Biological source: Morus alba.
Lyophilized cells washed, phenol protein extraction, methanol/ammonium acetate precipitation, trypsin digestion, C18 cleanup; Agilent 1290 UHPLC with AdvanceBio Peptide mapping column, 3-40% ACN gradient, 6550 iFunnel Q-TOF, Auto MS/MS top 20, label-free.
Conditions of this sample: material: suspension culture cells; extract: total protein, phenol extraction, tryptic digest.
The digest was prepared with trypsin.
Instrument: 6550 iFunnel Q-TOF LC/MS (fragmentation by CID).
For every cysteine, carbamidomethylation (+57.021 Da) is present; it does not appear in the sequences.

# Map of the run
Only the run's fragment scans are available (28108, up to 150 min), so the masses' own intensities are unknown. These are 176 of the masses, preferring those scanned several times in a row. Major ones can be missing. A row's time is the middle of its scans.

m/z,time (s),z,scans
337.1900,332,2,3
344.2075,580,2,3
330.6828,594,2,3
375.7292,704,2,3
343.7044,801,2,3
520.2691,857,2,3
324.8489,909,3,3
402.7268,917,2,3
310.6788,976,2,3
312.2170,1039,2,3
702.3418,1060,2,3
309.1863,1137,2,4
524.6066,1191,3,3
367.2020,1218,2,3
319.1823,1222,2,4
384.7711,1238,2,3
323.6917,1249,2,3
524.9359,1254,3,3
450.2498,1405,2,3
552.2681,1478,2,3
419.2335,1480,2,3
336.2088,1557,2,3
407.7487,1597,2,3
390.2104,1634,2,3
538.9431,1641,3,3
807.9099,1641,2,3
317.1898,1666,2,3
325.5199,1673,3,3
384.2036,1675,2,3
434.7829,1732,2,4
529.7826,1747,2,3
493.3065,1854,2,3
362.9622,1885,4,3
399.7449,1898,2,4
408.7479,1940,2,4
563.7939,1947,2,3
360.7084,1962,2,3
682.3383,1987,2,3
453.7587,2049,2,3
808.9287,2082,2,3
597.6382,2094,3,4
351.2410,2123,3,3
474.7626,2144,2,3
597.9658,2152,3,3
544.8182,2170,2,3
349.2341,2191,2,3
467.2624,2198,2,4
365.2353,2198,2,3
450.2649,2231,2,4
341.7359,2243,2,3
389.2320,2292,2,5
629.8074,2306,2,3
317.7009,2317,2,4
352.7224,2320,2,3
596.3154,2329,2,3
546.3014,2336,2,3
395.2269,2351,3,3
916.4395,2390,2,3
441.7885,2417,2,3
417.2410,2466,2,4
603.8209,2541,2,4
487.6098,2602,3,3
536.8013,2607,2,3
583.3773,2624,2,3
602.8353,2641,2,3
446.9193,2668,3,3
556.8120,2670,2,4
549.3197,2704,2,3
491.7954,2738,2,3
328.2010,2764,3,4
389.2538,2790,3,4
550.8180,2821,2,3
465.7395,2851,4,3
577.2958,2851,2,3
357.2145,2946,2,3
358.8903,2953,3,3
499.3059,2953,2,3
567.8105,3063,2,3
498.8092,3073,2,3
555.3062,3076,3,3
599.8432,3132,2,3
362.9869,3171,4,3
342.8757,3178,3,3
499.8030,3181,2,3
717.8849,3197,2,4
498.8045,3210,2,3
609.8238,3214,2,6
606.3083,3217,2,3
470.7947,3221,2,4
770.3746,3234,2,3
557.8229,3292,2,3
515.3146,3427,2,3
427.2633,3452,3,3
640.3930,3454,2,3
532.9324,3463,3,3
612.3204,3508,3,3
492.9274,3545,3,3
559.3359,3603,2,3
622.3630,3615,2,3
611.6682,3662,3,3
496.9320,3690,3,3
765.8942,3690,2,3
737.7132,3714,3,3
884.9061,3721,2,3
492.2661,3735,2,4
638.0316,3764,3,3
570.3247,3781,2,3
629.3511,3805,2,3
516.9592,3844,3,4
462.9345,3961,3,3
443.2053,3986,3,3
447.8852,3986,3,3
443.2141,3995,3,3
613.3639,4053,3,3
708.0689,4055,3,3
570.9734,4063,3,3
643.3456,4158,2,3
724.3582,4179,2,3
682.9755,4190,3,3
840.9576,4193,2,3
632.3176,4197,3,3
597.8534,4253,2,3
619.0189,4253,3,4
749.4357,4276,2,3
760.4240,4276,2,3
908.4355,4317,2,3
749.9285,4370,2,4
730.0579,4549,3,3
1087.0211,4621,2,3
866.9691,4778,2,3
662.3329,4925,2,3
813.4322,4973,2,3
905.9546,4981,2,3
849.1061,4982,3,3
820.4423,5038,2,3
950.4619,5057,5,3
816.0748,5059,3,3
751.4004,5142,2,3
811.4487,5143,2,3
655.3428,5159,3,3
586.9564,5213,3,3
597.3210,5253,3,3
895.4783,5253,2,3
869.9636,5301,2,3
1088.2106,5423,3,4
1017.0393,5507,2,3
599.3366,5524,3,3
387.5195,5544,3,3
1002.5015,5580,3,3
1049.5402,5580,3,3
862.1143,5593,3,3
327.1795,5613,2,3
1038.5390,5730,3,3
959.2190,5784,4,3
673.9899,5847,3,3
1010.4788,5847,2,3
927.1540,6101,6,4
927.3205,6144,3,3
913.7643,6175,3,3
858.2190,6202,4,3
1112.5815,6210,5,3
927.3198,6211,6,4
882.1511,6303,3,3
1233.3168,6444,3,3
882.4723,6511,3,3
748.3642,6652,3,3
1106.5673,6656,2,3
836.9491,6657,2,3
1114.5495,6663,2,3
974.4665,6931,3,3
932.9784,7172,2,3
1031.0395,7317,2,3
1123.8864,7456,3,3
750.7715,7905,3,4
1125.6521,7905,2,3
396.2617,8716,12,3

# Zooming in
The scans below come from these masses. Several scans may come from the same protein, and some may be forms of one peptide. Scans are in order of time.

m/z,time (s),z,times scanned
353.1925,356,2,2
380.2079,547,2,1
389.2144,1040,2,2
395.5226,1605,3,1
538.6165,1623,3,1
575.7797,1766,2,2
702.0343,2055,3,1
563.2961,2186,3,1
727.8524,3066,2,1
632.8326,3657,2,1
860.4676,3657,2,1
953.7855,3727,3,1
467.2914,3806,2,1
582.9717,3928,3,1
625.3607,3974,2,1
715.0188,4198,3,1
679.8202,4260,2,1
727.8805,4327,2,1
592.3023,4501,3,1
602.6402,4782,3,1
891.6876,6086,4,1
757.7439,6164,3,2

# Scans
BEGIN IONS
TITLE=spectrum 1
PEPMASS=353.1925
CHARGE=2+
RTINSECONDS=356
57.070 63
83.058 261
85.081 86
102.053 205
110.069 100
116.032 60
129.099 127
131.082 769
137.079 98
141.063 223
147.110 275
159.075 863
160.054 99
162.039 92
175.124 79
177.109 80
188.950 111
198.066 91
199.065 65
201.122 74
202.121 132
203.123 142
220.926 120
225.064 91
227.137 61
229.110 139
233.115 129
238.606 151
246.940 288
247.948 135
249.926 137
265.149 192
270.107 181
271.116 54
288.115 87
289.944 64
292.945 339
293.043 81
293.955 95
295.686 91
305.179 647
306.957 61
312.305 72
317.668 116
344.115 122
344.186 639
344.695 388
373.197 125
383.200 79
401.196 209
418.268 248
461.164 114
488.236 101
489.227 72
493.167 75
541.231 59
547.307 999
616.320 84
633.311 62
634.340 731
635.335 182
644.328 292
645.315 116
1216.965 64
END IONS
Peak labels: 102.05 Imm-E | 131.08 a2+ | 141.06 b2-H2O+ | 147.11 y1+ | 159.08 b2+ | 201.12 y2-NH3+ | 265.15 y5-H2O++ | 270.11 b3-H2O+ | 288.12 b3+ | 305.18 y3+ | 344.19 prec-H2O++ | 401.20 b4+ | 418.27 y4+ | 488.24 b5+ | 547.31 y5+
Ranked matches:
* SAELSAK - likely

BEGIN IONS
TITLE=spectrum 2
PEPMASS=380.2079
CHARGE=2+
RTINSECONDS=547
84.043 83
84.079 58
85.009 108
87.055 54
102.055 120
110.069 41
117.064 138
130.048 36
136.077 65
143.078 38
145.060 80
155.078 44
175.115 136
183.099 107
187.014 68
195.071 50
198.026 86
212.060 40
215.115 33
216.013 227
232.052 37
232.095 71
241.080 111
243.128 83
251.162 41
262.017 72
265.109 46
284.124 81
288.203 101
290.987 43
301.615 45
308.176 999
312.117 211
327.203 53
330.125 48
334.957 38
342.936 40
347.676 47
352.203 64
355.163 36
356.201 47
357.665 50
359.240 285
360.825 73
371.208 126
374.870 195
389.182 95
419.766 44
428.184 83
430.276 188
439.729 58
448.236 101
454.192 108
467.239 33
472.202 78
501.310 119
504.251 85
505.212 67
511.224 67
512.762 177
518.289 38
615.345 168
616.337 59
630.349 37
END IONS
Peak labels: 84.04 Imm-E-H2O | 102.06 Imm-E | 117.06 a2+ | 145.06 b2+ | 288.20 y2+ | 308.18 y5++ | 454.19 b5-H2O+ | 472.20 b5+ | 518.29 y4+ | 615.35 y5+
Ranked matches:
* GSPETIR - long shot
* GSPETLR - long shot

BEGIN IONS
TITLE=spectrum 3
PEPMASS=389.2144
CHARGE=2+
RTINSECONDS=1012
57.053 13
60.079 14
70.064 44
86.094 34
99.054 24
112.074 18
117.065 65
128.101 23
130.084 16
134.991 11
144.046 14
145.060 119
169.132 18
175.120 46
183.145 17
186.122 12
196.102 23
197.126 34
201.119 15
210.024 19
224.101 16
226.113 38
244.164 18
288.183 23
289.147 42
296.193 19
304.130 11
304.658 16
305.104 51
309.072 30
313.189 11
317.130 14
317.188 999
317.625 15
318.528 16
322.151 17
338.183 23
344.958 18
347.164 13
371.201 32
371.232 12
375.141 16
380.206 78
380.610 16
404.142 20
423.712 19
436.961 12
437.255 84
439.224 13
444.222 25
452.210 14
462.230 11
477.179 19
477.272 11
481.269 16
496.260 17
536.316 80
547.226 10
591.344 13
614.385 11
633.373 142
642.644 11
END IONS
Peak labels: 70.06 Imm-P | 117.07 a2+ | 145.06 b2+ | 175.12 y1+ | 224.10 b3-H2O+ | 317.19 y5++ | 338.18 y2+ | 380.21 prec-H2O++ | 437.26 y3+ | 536.32 y4+ | 633.37 y5+
Ranked matches:
* GSPVVYR - very likely

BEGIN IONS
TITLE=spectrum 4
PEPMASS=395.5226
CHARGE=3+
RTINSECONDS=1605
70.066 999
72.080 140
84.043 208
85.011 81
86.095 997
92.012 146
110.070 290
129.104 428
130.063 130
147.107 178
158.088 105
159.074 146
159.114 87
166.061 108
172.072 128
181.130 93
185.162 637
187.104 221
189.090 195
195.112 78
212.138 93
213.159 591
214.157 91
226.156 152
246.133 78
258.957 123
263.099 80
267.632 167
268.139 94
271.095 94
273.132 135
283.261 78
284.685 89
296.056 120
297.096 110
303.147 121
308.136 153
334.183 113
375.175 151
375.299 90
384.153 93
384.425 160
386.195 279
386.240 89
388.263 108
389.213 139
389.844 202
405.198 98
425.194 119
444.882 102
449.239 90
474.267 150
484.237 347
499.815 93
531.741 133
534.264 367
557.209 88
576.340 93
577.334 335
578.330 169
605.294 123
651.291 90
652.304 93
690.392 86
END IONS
Peak labels: none made
Ranked matches: unidentified

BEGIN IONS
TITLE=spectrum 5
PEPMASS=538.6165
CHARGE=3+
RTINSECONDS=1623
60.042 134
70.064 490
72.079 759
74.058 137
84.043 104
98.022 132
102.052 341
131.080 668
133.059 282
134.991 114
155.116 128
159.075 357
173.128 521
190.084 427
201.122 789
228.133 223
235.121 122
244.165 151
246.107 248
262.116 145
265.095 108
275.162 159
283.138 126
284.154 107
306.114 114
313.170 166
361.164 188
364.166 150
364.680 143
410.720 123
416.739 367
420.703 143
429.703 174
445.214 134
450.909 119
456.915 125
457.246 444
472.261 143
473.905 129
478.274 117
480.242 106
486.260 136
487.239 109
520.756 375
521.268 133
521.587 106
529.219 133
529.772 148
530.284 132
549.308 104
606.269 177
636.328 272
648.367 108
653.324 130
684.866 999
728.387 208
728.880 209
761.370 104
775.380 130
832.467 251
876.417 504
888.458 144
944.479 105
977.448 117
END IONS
Peak labels: 70.06 Imm-P | 72.08 Imm-V | 84.04 Imm-E-H2O | 131.08 a2+ | 159.08 b2+ | 244.17 y2+ | 246.11 b3+ | 275.16 y5++ | 416.74 y8++ | 456.92 y14+++ | 472.26 y9-H2O++ | 478.27 y4+ | 549.31 y5+ | 653.32 b8+ | 684.87 y14++ | 728.39 y15++ | 832.47 y8+ | 944.48 y9-NH3+
Ranked matches:
* SASPPAAAEPSVAPHPK - very likely

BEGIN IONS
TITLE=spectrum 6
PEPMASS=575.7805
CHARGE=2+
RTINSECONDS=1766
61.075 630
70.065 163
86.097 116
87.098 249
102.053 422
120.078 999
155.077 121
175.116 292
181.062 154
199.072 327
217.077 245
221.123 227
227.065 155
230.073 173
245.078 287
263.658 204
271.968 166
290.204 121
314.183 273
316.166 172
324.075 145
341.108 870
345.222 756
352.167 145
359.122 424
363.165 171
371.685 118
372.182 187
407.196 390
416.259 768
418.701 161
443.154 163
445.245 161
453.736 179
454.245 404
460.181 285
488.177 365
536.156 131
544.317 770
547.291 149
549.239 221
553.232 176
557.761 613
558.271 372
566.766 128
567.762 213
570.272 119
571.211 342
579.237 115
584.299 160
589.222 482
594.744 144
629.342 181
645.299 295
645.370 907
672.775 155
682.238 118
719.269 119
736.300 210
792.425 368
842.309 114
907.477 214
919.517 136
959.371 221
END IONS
Peak labels: 86.10 Imm-L/I | 102.05 a1+ | 120.08 Imm-F | 175.12 y1+ | 217.08 a2+ | 227.07 b2-H2O+ | 230.07 DN internal | 245.08 b2+ | 314.18 y6-H2O++ | 341.11 b3-H2O+ | 345.22 y3+ | 359.12 b3+ | 363.17 NFT internal | 416.26 y4+ | 453.74 y8++ | 488.18 b4-H2O+ | 544.32 y5+ | 566.77 prec-H2O++ | 589.22 b5-H2O+ | 645.37 y6+ | 792.43 y7+
Ranked matches:
* EDNFTQAGIR - near certain

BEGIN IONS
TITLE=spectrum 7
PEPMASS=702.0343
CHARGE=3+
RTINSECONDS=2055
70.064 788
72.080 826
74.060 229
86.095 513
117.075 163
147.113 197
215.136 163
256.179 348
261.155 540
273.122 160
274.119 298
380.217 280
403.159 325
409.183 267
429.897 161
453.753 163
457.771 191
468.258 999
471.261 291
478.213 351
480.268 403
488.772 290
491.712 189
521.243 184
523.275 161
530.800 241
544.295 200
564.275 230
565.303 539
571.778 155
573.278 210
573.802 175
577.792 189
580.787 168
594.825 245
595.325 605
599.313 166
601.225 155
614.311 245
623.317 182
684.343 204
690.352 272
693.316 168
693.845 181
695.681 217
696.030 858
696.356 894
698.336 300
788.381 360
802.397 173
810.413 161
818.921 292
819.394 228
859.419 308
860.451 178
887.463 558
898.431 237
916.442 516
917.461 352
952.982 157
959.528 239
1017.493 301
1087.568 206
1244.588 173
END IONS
Peak labels: 70.06 Imm-P | 72.08 Imm-V | 74.06 y1++ | 86.10 Imm-L/I | 147.11 y1+ | 256.18 b2+ | 380.22 b7++ | 468.26 b4+ | 471.26 b9-H2O++ | 480.27 b9++ | 544.30 b10++ | 564.28 y12-H2O++ | 565.30 b5+ | 573.28 y12++ | 594.83 b11++ | 614.31 y6-NH3+ | 696.03 prec-H2O+++ | 696.36 prec-NH3+++ | 802.40 y8+ | 810.41 y17-NH3++ | 818.92 y17++ | 859.42 y9+ | 860.45 b8+ | 898.43 y10-H2O+ | 916.44 y10+ | 959.53 b9+ | 1017.49 y11+
Ranked matches:
* RVPDPPPTVQTGGGNQADGLK - near certain

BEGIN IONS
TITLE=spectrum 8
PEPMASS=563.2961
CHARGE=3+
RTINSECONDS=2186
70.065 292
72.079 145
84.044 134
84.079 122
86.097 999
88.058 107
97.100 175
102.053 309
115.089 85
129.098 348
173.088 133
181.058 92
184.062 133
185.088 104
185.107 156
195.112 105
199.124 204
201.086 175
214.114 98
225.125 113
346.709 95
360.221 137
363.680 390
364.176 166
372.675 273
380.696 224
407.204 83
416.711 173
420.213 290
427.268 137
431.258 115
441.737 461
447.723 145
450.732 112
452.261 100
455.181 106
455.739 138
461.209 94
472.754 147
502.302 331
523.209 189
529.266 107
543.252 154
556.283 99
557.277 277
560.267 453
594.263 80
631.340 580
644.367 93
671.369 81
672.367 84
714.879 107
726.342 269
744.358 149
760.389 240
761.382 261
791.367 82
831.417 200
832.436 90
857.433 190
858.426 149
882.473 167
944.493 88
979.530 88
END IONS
Peak labels: 70.07 Imm-P | 84.04 Imm-E-H2O | 86.10 Imm-L/I | 201.09 AE internal | 360.22 y4+ | 363.68 b7-H2O++ | 372.68 b7++ | 380.70 y8++ | 407.20 y9-H2O++ | 420.21 b8-H2O++ | 431.26 y5+ | 455.74 b9-H2O++ | 472.75 y10++ | 502.30 y6+ | 529.27 b10++ | 556.28 y12-NH3++ | 557.28 prec-H2O+++ | 560.27 b5+ | 631.34 y7+ | 726.34 b7-H2O+ | 744.36 b7+ | 760.39 y8+ | 831.42 y9+ | 857.43 b8+ | 944.49 y10+
Ranked matches:
* KTDSQPSLAEEAAAAAK - very likely

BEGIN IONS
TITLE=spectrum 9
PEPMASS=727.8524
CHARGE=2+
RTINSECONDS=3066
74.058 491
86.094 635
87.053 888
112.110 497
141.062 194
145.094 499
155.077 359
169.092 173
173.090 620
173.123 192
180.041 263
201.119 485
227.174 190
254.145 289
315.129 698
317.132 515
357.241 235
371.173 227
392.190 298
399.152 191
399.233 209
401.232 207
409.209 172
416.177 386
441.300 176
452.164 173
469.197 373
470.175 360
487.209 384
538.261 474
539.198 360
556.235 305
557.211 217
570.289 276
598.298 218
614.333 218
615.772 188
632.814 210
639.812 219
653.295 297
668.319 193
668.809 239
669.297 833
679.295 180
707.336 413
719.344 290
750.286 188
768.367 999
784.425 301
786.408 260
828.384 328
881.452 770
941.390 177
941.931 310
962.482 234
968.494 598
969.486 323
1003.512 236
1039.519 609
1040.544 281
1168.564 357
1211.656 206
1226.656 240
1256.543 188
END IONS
Peak labels: 86.09 Imm-L/I | 173.09 b2+ | 315.13 ANE internal | 392.19 y3-NH3+ | 399.15 b4-NH3+ | 416.18 b4+ | 469.20 b5-H2O+ | 487.21 b5+ | 538.26 y4+ | 556.24 b6-H2O+ | 557.21 b6-NH3+ | 668.32 y12-H2O++ | 668.81 y12-NH3++ | 669.30 y5+ | 719.34 prec-NH3++ | 768.37 y6+ | 786.41 b8+ | 881.45 y7+ | 968.49 y8+ | 1039.52 y9+ | 1168.56 y10+
Ranked matches:
* TANEASIVMEAYR - near certain

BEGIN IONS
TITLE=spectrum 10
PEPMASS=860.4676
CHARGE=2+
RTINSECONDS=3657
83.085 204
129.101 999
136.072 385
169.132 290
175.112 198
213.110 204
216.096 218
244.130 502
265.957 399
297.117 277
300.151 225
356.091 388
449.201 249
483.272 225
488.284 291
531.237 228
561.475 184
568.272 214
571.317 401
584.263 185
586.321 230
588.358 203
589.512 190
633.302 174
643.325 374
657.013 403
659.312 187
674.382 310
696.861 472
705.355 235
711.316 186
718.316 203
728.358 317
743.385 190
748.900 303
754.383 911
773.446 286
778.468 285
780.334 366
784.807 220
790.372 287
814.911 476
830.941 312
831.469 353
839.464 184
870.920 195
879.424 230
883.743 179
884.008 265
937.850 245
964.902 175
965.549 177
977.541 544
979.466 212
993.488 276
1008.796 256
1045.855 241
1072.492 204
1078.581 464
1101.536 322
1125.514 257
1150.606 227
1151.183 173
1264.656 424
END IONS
Peak labels: 488.28 y4+ | 571.32 b5+ | 674.38 y6+ | 743.39 b7+ | 754.38 y14++ | 773.45 y7+ | 977.54 y9+ | 1078.58 y10+ | 1264.66 y12+
Ranked matches:
* VLDKDATGFVSVAELR - near certain

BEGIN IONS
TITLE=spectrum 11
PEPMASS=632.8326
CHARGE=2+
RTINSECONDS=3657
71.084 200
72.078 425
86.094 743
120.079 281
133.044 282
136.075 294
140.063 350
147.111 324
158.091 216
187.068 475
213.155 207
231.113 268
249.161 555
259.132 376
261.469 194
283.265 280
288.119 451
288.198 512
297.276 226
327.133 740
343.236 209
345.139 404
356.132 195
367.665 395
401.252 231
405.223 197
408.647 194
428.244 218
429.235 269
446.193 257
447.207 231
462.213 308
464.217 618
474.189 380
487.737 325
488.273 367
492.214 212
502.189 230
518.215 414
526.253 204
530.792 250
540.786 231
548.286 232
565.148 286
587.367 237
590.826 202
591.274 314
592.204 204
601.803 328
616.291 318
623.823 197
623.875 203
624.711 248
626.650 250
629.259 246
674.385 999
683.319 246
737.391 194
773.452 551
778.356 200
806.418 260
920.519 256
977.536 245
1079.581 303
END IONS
Against scan 10, this peptide measures about 455.27 Da lighter. Shared peaks include scan 10's y4+, y6+, y7+ and y9+. Shifted by that mass: that scan's b7+ to 288.12 (b3+ here).
Peak labels: 72.08 Imm-V | 86.09 Imm-L/I | 120.08 Imm-F | 158.09 y1-NH3+ | 187.07 b2+ | 288.12 b3+ | 288.20 y2+ | 327.13 b4-H2O+ | 345.14 b4+ | 474.19 b5-H2O+ | 488.27 y4+ | 492.21 b5+ | 530.79 y10-H2O++ | 591.27 b6+ | 623.82 prec-H2O++ | 674.39 y6+ | 773.45 y7+ | 920.52 y8+ | 977.54 y9+
Ranked matches:
* DATGFVSVAELR - near certain

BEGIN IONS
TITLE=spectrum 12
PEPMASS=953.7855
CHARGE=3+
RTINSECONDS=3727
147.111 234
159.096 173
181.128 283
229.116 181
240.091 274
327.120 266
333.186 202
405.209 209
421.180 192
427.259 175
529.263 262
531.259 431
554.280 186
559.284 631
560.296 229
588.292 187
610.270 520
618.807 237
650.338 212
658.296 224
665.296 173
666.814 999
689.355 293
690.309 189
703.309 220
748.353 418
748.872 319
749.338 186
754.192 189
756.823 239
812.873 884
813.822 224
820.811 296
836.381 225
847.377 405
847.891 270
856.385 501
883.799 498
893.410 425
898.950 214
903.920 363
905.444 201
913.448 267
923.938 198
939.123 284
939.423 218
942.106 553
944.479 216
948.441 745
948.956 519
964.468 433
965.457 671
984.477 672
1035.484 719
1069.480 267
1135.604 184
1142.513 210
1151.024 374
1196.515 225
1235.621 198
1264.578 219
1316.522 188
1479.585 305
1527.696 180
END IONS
Peak labels: 147.11 y1+ | 229.12 DL internal | 333.19 y2+ | 559.28 y4+ | 610.27 b12++ | 658.30 b13-NH3++ | 666.81 b13++ | 748.35 b14++ | 812.87 b15++ | 836.38 y6+ | 847.38 b16-H2O++ | 856.39 b16++ | 893.41 y7+ | 903.92 b17-H2O++ | 939.42 b18-H2O++ | 948.44 b18++ | 964.47 y8+ | 1035.48 y9+ | 1069.48 b21++ | 1142.51 b22-NH3++ | 1151.02 b22++ | 1235.62 y11+ | 1527.70 y13+
Ranked matches:
* IGGTNHSHATQDLYESIAAGNYPEWK - near certain

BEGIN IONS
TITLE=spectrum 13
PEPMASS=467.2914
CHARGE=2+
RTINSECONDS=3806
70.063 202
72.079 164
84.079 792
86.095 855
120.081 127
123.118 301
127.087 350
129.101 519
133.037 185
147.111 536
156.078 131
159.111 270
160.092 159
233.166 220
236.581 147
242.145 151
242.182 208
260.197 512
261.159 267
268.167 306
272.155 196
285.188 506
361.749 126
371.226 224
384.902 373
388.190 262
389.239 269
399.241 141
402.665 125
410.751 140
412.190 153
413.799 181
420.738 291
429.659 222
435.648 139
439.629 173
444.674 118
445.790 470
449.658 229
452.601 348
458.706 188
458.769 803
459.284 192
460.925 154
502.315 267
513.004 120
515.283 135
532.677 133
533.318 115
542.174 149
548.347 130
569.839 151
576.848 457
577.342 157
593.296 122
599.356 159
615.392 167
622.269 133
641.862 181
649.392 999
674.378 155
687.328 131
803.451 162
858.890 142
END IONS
Peak labels: 84.08 Imm-K-NH3 | 86.10 Imm-L/I | 120.08 Imm-F | 129.10 y1-H2O+ | 147.11 y1+ | 260.20 y2+ | 268.17 b2-NH3+ | 285.19 b2+ | 371.23 y3-H2O+ | 389.24 y3+ | 410.75 y6++ | 458.77 prec-NH3++ | 502.32 y4+ | 649.39 y5+ | 674.38 b5+ | 803.45 y6-NH3+
Ranked matches:
* LK[+43.0058]FLELK - very likely

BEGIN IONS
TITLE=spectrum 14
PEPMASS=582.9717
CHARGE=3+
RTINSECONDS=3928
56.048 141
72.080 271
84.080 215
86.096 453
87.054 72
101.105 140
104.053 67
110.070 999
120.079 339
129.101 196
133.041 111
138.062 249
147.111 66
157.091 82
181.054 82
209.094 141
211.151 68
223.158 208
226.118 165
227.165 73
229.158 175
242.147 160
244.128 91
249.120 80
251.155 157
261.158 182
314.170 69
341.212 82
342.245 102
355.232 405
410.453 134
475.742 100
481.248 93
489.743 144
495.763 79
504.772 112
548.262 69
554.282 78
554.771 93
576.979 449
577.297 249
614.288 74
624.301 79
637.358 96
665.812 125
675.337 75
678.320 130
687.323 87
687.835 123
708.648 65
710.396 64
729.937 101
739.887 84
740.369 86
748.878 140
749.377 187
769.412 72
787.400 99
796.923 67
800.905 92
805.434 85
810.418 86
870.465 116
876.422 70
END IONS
Peak labels: 72.08 Imm-V | 84.08 Imm-K-NH3 | 86.10 Imm-L/I | 87.05 Imm-N | 110.07 Imm-H | 120.08 Imm-F | 129.10 y1-H2O+ | 147.11 y1+ | 223.16 a2+ | 244.13 y2-NH3+ | 251.16 b2+ | 261.16 y2+ | 489.74 b9++ | 495.76 y8-NH3++ | 554.28 b10-H2O++ | 577.30 prec-NH3+++ | 678.32 b12-H2O++ | 687.32 b12++ | 739.89 y13-H2O++ | 740.37 b7+ | 748.88 y13++ | 749.38 y13++ isotope | 769.41 y6+ | 796.92 y14-NH3++ | 800.91 b14++ | 805.43 y14++ | 870.47 y7+
Ranked matches:
* HIEGFGVHTFTFLNK - near certain

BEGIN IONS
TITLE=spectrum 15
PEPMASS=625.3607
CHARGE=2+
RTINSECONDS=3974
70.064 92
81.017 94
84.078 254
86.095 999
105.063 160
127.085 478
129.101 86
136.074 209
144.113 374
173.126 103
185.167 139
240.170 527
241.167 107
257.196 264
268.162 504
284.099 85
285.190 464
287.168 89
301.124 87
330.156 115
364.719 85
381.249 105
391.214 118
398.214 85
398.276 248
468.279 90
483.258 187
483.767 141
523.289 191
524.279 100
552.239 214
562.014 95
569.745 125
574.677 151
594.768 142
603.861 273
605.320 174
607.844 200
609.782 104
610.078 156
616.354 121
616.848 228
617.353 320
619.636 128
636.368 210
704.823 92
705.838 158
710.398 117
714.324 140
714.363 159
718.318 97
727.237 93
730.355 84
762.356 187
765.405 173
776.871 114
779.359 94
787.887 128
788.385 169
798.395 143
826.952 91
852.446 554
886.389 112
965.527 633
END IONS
Peak labels: 86.10 Imm-L/I | 129.10 y1-H2O+ | 144.11 a1+ | 257.20 a2+ | 268.16 b2-NH3+ | 285.19 b2+ | 381.25 b3-NH3+ | 398.28 b3+ | 468.28 b4-NH3+ | 523.29 y5+ | 616.35 prec-H2O++ | 616.85 prec-NH3++ | 617.35 prec-NH3++ isotope | 636.37 y6+ | 710.40 b6-NH3+ | 765.41 y7+ | 852.45 y8+ | 965.53 y9+
Ranked matches:
* K[+43.0058]LLSELGATFK - very likely

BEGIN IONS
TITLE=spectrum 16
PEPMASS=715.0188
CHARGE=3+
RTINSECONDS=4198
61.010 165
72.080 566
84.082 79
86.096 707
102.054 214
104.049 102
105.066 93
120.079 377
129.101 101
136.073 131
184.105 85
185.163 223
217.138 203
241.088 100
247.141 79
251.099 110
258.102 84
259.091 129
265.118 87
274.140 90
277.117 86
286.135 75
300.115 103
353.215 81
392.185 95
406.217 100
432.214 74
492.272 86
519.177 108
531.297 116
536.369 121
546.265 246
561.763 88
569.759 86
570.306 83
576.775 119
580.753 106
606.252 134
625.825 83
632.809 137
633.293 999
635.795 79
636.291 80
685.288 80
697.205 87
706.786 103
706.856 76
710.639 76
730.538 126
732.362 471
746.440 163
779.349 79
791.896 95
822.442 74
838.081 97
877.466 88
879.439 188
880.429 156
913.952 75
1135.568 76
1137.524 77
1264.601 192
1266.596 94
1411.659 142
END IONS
Peak labels: 72.08 Imm-V | 84.08 Imm-K-NH3 | 86.10 Imm-L/I | 102.05 Imm-E | 120.08 Imm-F | 136.07 Imm-Y | 247.14 FV internal | 259.09 EE internal | 265.12 y4-NH3++ | 277.12 EF internal | 432.21 y3+ | 519.18 MEEE internal | 546.27 y4+ | 632.81 b10++ | 633.29 y5+ | 732.36 y6+ | 746.44 b6+ | 879.44 y7+ | 1135.57 b9+ | 1137.52 y9+ | 1264.60 b10+ | 1411.66 b11+
Ranked matches:
* IKDYLLMEEEFVSNQER - near certain

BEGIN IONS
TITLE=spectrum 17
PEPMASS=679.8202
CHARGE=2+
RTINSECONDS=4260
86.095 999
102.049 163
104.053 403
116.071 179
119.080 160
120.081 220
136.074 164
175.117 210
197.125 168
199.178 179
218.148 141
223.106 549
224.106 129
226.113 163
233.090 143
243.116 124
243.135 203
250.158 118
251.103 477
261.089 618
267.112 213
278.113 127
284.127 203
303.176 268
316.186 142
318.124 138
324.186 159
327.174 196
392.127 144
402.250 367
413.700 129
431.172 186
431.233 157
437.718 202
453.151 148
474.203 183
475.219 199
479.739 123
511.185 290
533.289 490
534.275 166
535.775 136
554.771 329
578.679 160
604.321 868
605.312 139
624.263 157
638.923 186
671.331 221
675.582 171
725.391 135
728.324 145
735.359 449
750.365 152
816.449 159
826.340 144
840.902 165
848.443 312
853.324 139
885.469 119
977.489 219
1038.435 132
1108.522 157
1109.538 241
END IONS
Peak labels: 86.10 Imm-L/I | 104.05 Imm-M | 136.07 Imm-Y | 175.12 y1+ | 223.11 a2+ | 233.09 b2-H2O+ | 251.10 b2+ | 261.09 ME internal | 303.18 y2+ | 402.25 y3+ | 511.19 b4+ | 533.29 y4+ | 554.77 y9++ | 604.32 y5+ | 624.26 b5+ | 735.36 y6+ | 826.34 b7+ | 848.44 y7+ | 977.49 y8+ | 1038.44 b9-H2O+ | 1108.52 y9+
Ranked matches:
* SYMEIMAMVQR - near certain

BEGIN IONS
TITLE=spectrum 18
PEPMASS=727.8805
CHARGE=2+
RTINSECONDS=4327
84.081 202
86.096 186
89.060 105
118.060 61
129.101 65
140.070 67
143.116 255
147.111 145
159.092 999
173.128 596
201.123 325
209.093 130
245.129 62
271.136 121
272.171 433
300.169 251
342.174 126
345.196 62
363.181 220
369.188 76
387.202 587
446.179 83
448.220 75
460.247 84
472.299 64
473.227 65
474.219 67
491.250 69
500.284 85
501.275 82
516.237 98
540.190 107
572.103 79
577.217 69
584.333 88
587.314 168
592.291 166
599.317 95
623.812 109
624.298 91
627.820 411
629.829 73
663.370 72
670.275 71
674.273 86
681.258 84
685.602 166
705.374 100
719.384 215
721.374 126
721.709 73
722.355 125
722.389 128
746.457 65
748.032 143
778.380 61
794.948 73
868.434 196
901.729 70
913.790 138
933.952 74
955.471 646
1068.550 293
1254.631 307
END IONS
Peak labels: 84.08 Imm-K-NH3 | 86.10 Imm-L/I | 129.10 y1-H2O+ | 147.11 y1+ | 159.09 Imm-W | 173.13 a2+ | 201.12 b2+ | 300.17 IW internal | 363.18 y3+ | 369.19 b3-H2O+ | 387.20 b3+ | 473.23 y4-H2O+ | 474.22 y4-NH3+ | 491.25 y4+ | 500.28 b4+ | 587.31 b5+ | 592.29 y5+ | 627.82 y10++ | 705.37 y6+ | 868.43 y7+ | 955.47 y8+ | 1068.55 y9+ | 1254.63 y10+
Ranked matches:
* SIWISYLTQTDK - near certain

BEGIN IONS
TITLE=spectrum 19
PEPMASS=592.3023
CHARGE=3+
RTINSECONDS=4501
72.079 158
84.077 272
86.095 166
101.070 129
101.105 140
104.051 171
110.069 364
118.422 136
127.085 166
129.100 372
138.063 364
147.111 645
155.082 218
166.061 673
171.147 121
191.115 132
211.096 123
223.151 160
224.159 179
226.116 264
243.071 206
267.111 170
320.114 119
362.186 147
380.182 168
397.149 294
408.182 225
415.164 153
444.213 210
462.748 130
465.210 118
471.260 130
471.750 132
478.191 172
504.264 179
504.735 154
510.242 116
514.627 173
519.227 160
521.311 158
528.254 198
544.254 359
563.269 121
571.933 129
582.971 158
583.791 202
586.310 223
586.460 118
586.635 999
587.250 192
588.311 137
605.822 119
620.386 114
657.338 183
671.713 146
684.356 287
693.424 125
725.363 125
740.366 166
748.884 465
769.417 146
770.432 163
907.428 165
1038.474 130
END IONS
Against scan 14, the neutral mass is about 27.99 Da heavier. Shared peaks include scan 14's y1+, y6+ and y13++.
Peak labels: 72.08 Imm-V | 86.10 Imm-L/I | 110.07 Imm-H | 147.11 y1+ | 166.06 b1+ | 408.18 b3+ | 444.21 b8-H2O++ | 465.21 b4+ | 504.26 y8++ | 521.31 y4+ | 586.31 prec-H2O+++ | 586.64 prec-NH3+++ | 684.36 y12++ | 740.37 y13-NH3++ | 748.88 y13++ | 769.42 y6+
Ranked matches:
* [+27.9949]-HIEGFGVHTFTFLNK - very likely

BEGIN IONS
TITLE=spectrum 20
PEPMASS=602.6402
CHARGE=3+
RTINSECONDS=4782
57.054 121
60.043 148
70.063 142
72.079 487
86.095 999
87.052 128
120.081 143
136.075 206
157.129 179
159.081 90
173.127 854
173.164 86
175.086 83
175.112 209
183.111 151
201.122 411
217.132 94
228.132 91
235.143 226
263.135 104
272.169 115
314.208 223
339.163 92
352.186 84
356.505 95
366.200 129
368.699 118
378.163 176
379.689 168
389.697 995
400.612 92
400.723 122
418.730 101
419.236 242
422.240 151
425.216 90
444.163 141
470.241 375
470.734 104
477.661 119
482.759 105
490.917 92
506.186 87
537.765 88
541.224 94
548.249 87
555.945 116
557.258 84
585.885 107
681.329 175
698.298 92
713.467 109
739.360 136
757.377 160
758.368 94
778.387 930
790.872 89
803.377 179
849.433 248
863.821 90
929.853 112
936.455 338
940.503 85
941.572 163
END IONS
Peak labels: 60.04 Imm-S | 70.06 Imm-P | 86.10 Imm-L/I | 120.08 Imm-F | 173.13 a2+ | 183.11 b2-H2O+ | 201.12 b2+ | 228.13 NL internal | 272.17 y2+ | 314.21 b3+ | 389.70 y6++ | 419.24 y3+ | 425.22 y7++ | 681.33 y5+ | 739.36 b7-H2O+ | 757.38 b7+ | 778.39 y6+ | 849.43 y7+ | 936.46 y8+
Ranked matches:
* SIIAEENLSAPFDFPR - near certain

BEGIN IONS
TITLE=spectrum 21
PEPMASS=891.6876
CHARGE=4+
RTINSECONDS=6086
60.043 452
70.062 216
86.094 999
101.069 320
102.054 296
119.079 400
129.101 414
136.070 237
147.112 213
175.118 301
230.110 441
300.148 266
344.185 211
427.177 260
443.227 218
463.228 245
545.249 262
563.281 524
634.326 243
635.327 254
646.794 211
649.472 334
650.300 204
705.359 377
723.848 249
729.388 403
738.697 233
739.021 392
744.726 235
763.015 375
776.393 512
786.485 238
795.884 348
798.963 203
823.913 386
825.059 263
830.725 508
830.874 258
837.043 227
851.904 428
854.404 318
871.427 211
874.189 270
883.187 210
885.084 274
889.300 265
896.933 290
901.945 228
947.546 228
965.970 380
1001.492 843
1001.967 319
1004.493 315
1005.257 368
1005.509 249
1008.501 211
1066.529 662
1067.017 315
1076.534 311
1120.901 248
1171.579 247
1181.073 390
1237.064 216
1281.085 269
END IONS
Peak labels: 70.06 Imm-P | 86.09 Imm-L/I | 102.05 Imm-E | 129.10 y1-H2O+ | 147.11 y1+ | 344.19 y7-H2O++ | 563.28 y5+ | 634.33 y6+ | 705.36 y7+ | 776.39 y8+ | 851.90 b15++ | 965.97 b17++ | 1001.49 b18++ | 1004.49 y10+ | 1171.58 b21-H2O++
Ranked matches:
* DLKPDPSENEDLHVLVEAETQEALDAAAGMVEK - very likely

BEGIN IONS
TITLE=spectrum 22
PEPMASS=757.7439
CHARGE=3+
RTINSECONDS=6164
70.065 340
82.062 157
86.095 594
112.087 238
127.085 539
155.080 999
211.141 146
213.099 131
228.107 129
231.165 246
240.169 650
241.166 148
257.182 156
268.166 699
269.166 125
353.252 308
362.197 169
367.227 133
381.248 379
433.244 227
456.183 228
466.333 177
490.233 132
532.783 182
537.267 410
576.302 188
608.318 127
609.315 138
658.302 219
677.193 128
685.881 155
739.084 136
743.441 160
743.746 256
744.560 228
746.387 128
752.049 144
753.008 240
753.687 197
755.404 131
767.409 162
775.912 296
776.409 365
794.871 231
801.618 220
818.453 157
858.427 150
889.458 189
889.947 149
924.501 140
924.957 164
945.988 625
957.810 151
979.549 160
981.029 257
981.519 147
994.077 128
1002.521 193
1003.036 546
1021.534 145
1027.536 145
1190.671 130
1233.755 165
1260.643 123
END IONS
Peak labels: 70.07 Imm-P | 86.10 Imm-L/I | 112.09 Imm-R-NH3 | 127.09 a2+ | 155.08 b2+ | 240.17 a3+ | 268.17 b3+ | 353.25 a4+ | 381.25 b4+ | 537.27 y4+ | 576.30 b10++ | 608.32 y5+ | 685.88 y11++ | 767.41 y12++ | 775.91 b13++ | 776.41 b13++ isotope | 889.46 y14++ | 945.99 y15++ | 1002.52 y16++ | 1021.53 y8+
Ranked matches:
* GPILLEDYHLVEK[+43.0058]IANFTR - likely

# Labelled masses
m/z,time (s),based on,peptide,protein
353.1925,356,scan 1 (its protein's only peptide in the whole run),SAELSAK (uncertain),"DNA repair protein rhp54 (W9RY74), if the peptide is right (rests on one peptide)"
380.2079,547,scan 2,GSPETIR (only a guess),"Catalase (A0A6G8IRL7), if the peptide is right"
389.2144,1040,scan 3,GSPVVYR,Peroxisomal membrane protein PEX14 (W9RQB1)
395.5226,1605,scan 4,unlabelled,-
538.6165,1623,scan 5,SASPPAAAEPSVAPHPK,Peroxisomal membrane protein PEX14 (W9RQB1)
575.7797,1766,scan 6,EDNFTQAGIR,Catalase (A0A6G8IRL7)
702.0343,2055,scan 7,RVPDPPPTVQTGGGNQADGLK,Peroxisomal membrane protein PEX14 (W9RQB1)
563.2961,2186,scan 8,KTDSQPSLAEEAAAAAK,Peroxisomal membrane protein PEX14 (W9RQB1)
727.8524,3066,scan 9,TANEASIVMEAYR,DUF3700 domain-containing protein (W9S8D5)
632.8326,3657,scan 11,DATGFVSVAELR,Putative calcium-binding protein CML13 (W9RYP5)
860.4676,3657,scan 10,VLDKDATGFVSVAELR,Putative calcium-binding protein CML13 (W9RYP5)
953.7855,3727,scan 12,IGGTNHSHATQDLYESIAAGNYPEWK,Catalase (A0A6G8IRL7)
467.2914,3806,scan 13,LK[+43.0058]FLELK,Actin-depolymerizing factor 2 (W9RCV0)
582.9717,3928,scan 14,HIEGFGVHTFTFLNK,Catalase (A0A6G8IRL7)
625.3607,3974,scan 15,K[+43.0058]LLSELGATFK,Glutaredoxin (W9SBA6)
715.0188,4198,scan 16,IKDYLLMEEEFVSNQER,26S proteasome regulatory subunit 4-B-like protein (W9SS15)
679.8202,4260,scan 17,SYMEIMAMVQR,Peroxisomal membrane protein PEX14 (W9RQB1)
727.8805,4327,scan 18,SIWISYLTQTDK,Catalase (A0A6G8IRL7)
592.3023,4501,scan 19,[+27.9949]-HIEGFGVHTFTFLNK,Catalase (A0A6G8IRL7)
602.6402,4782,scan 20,SIIAEENLSAPFDFPR,a variant or close relative of Putative calcium-binding protein CML13 (W9RYP5)
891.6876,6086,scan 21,DLKPDPSENEDLHVLVEAETQEALDAAAGMVEK,Branchpoint-bridging protein (W9RS15)
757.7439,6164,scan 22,GPILLEDYHLVEK[+43.0058]IANFTR (uncertain),"Catalase (A0A6G8IRL7), if the peptide is right"

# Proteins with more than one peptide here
- Scans 3, 5, 7, 8 and 17: 5 peptides of Peroxisomal membrane protein PEX14 (L484_015016, W9RQB1, Morus notabilis). These scans cover residues 77-83, 103-123, 206-222 and 322-349 of its 541 residues.
- Scans 6, 12, 14, 18 and 19: 4 peptides of Catalase (A0A6G8IRL7, Morus alba). These scans cover residues 201-215, 243-268, 425-434 and 465-476 of its 492 residues. Scans 2 and 22 may belong here too.
- Scans 10, 11 and 20: 3 peptides of Putative calcium-binding protein CML13 (L484_023229, W9RYP5, Morus notabilis) or of its close relatives.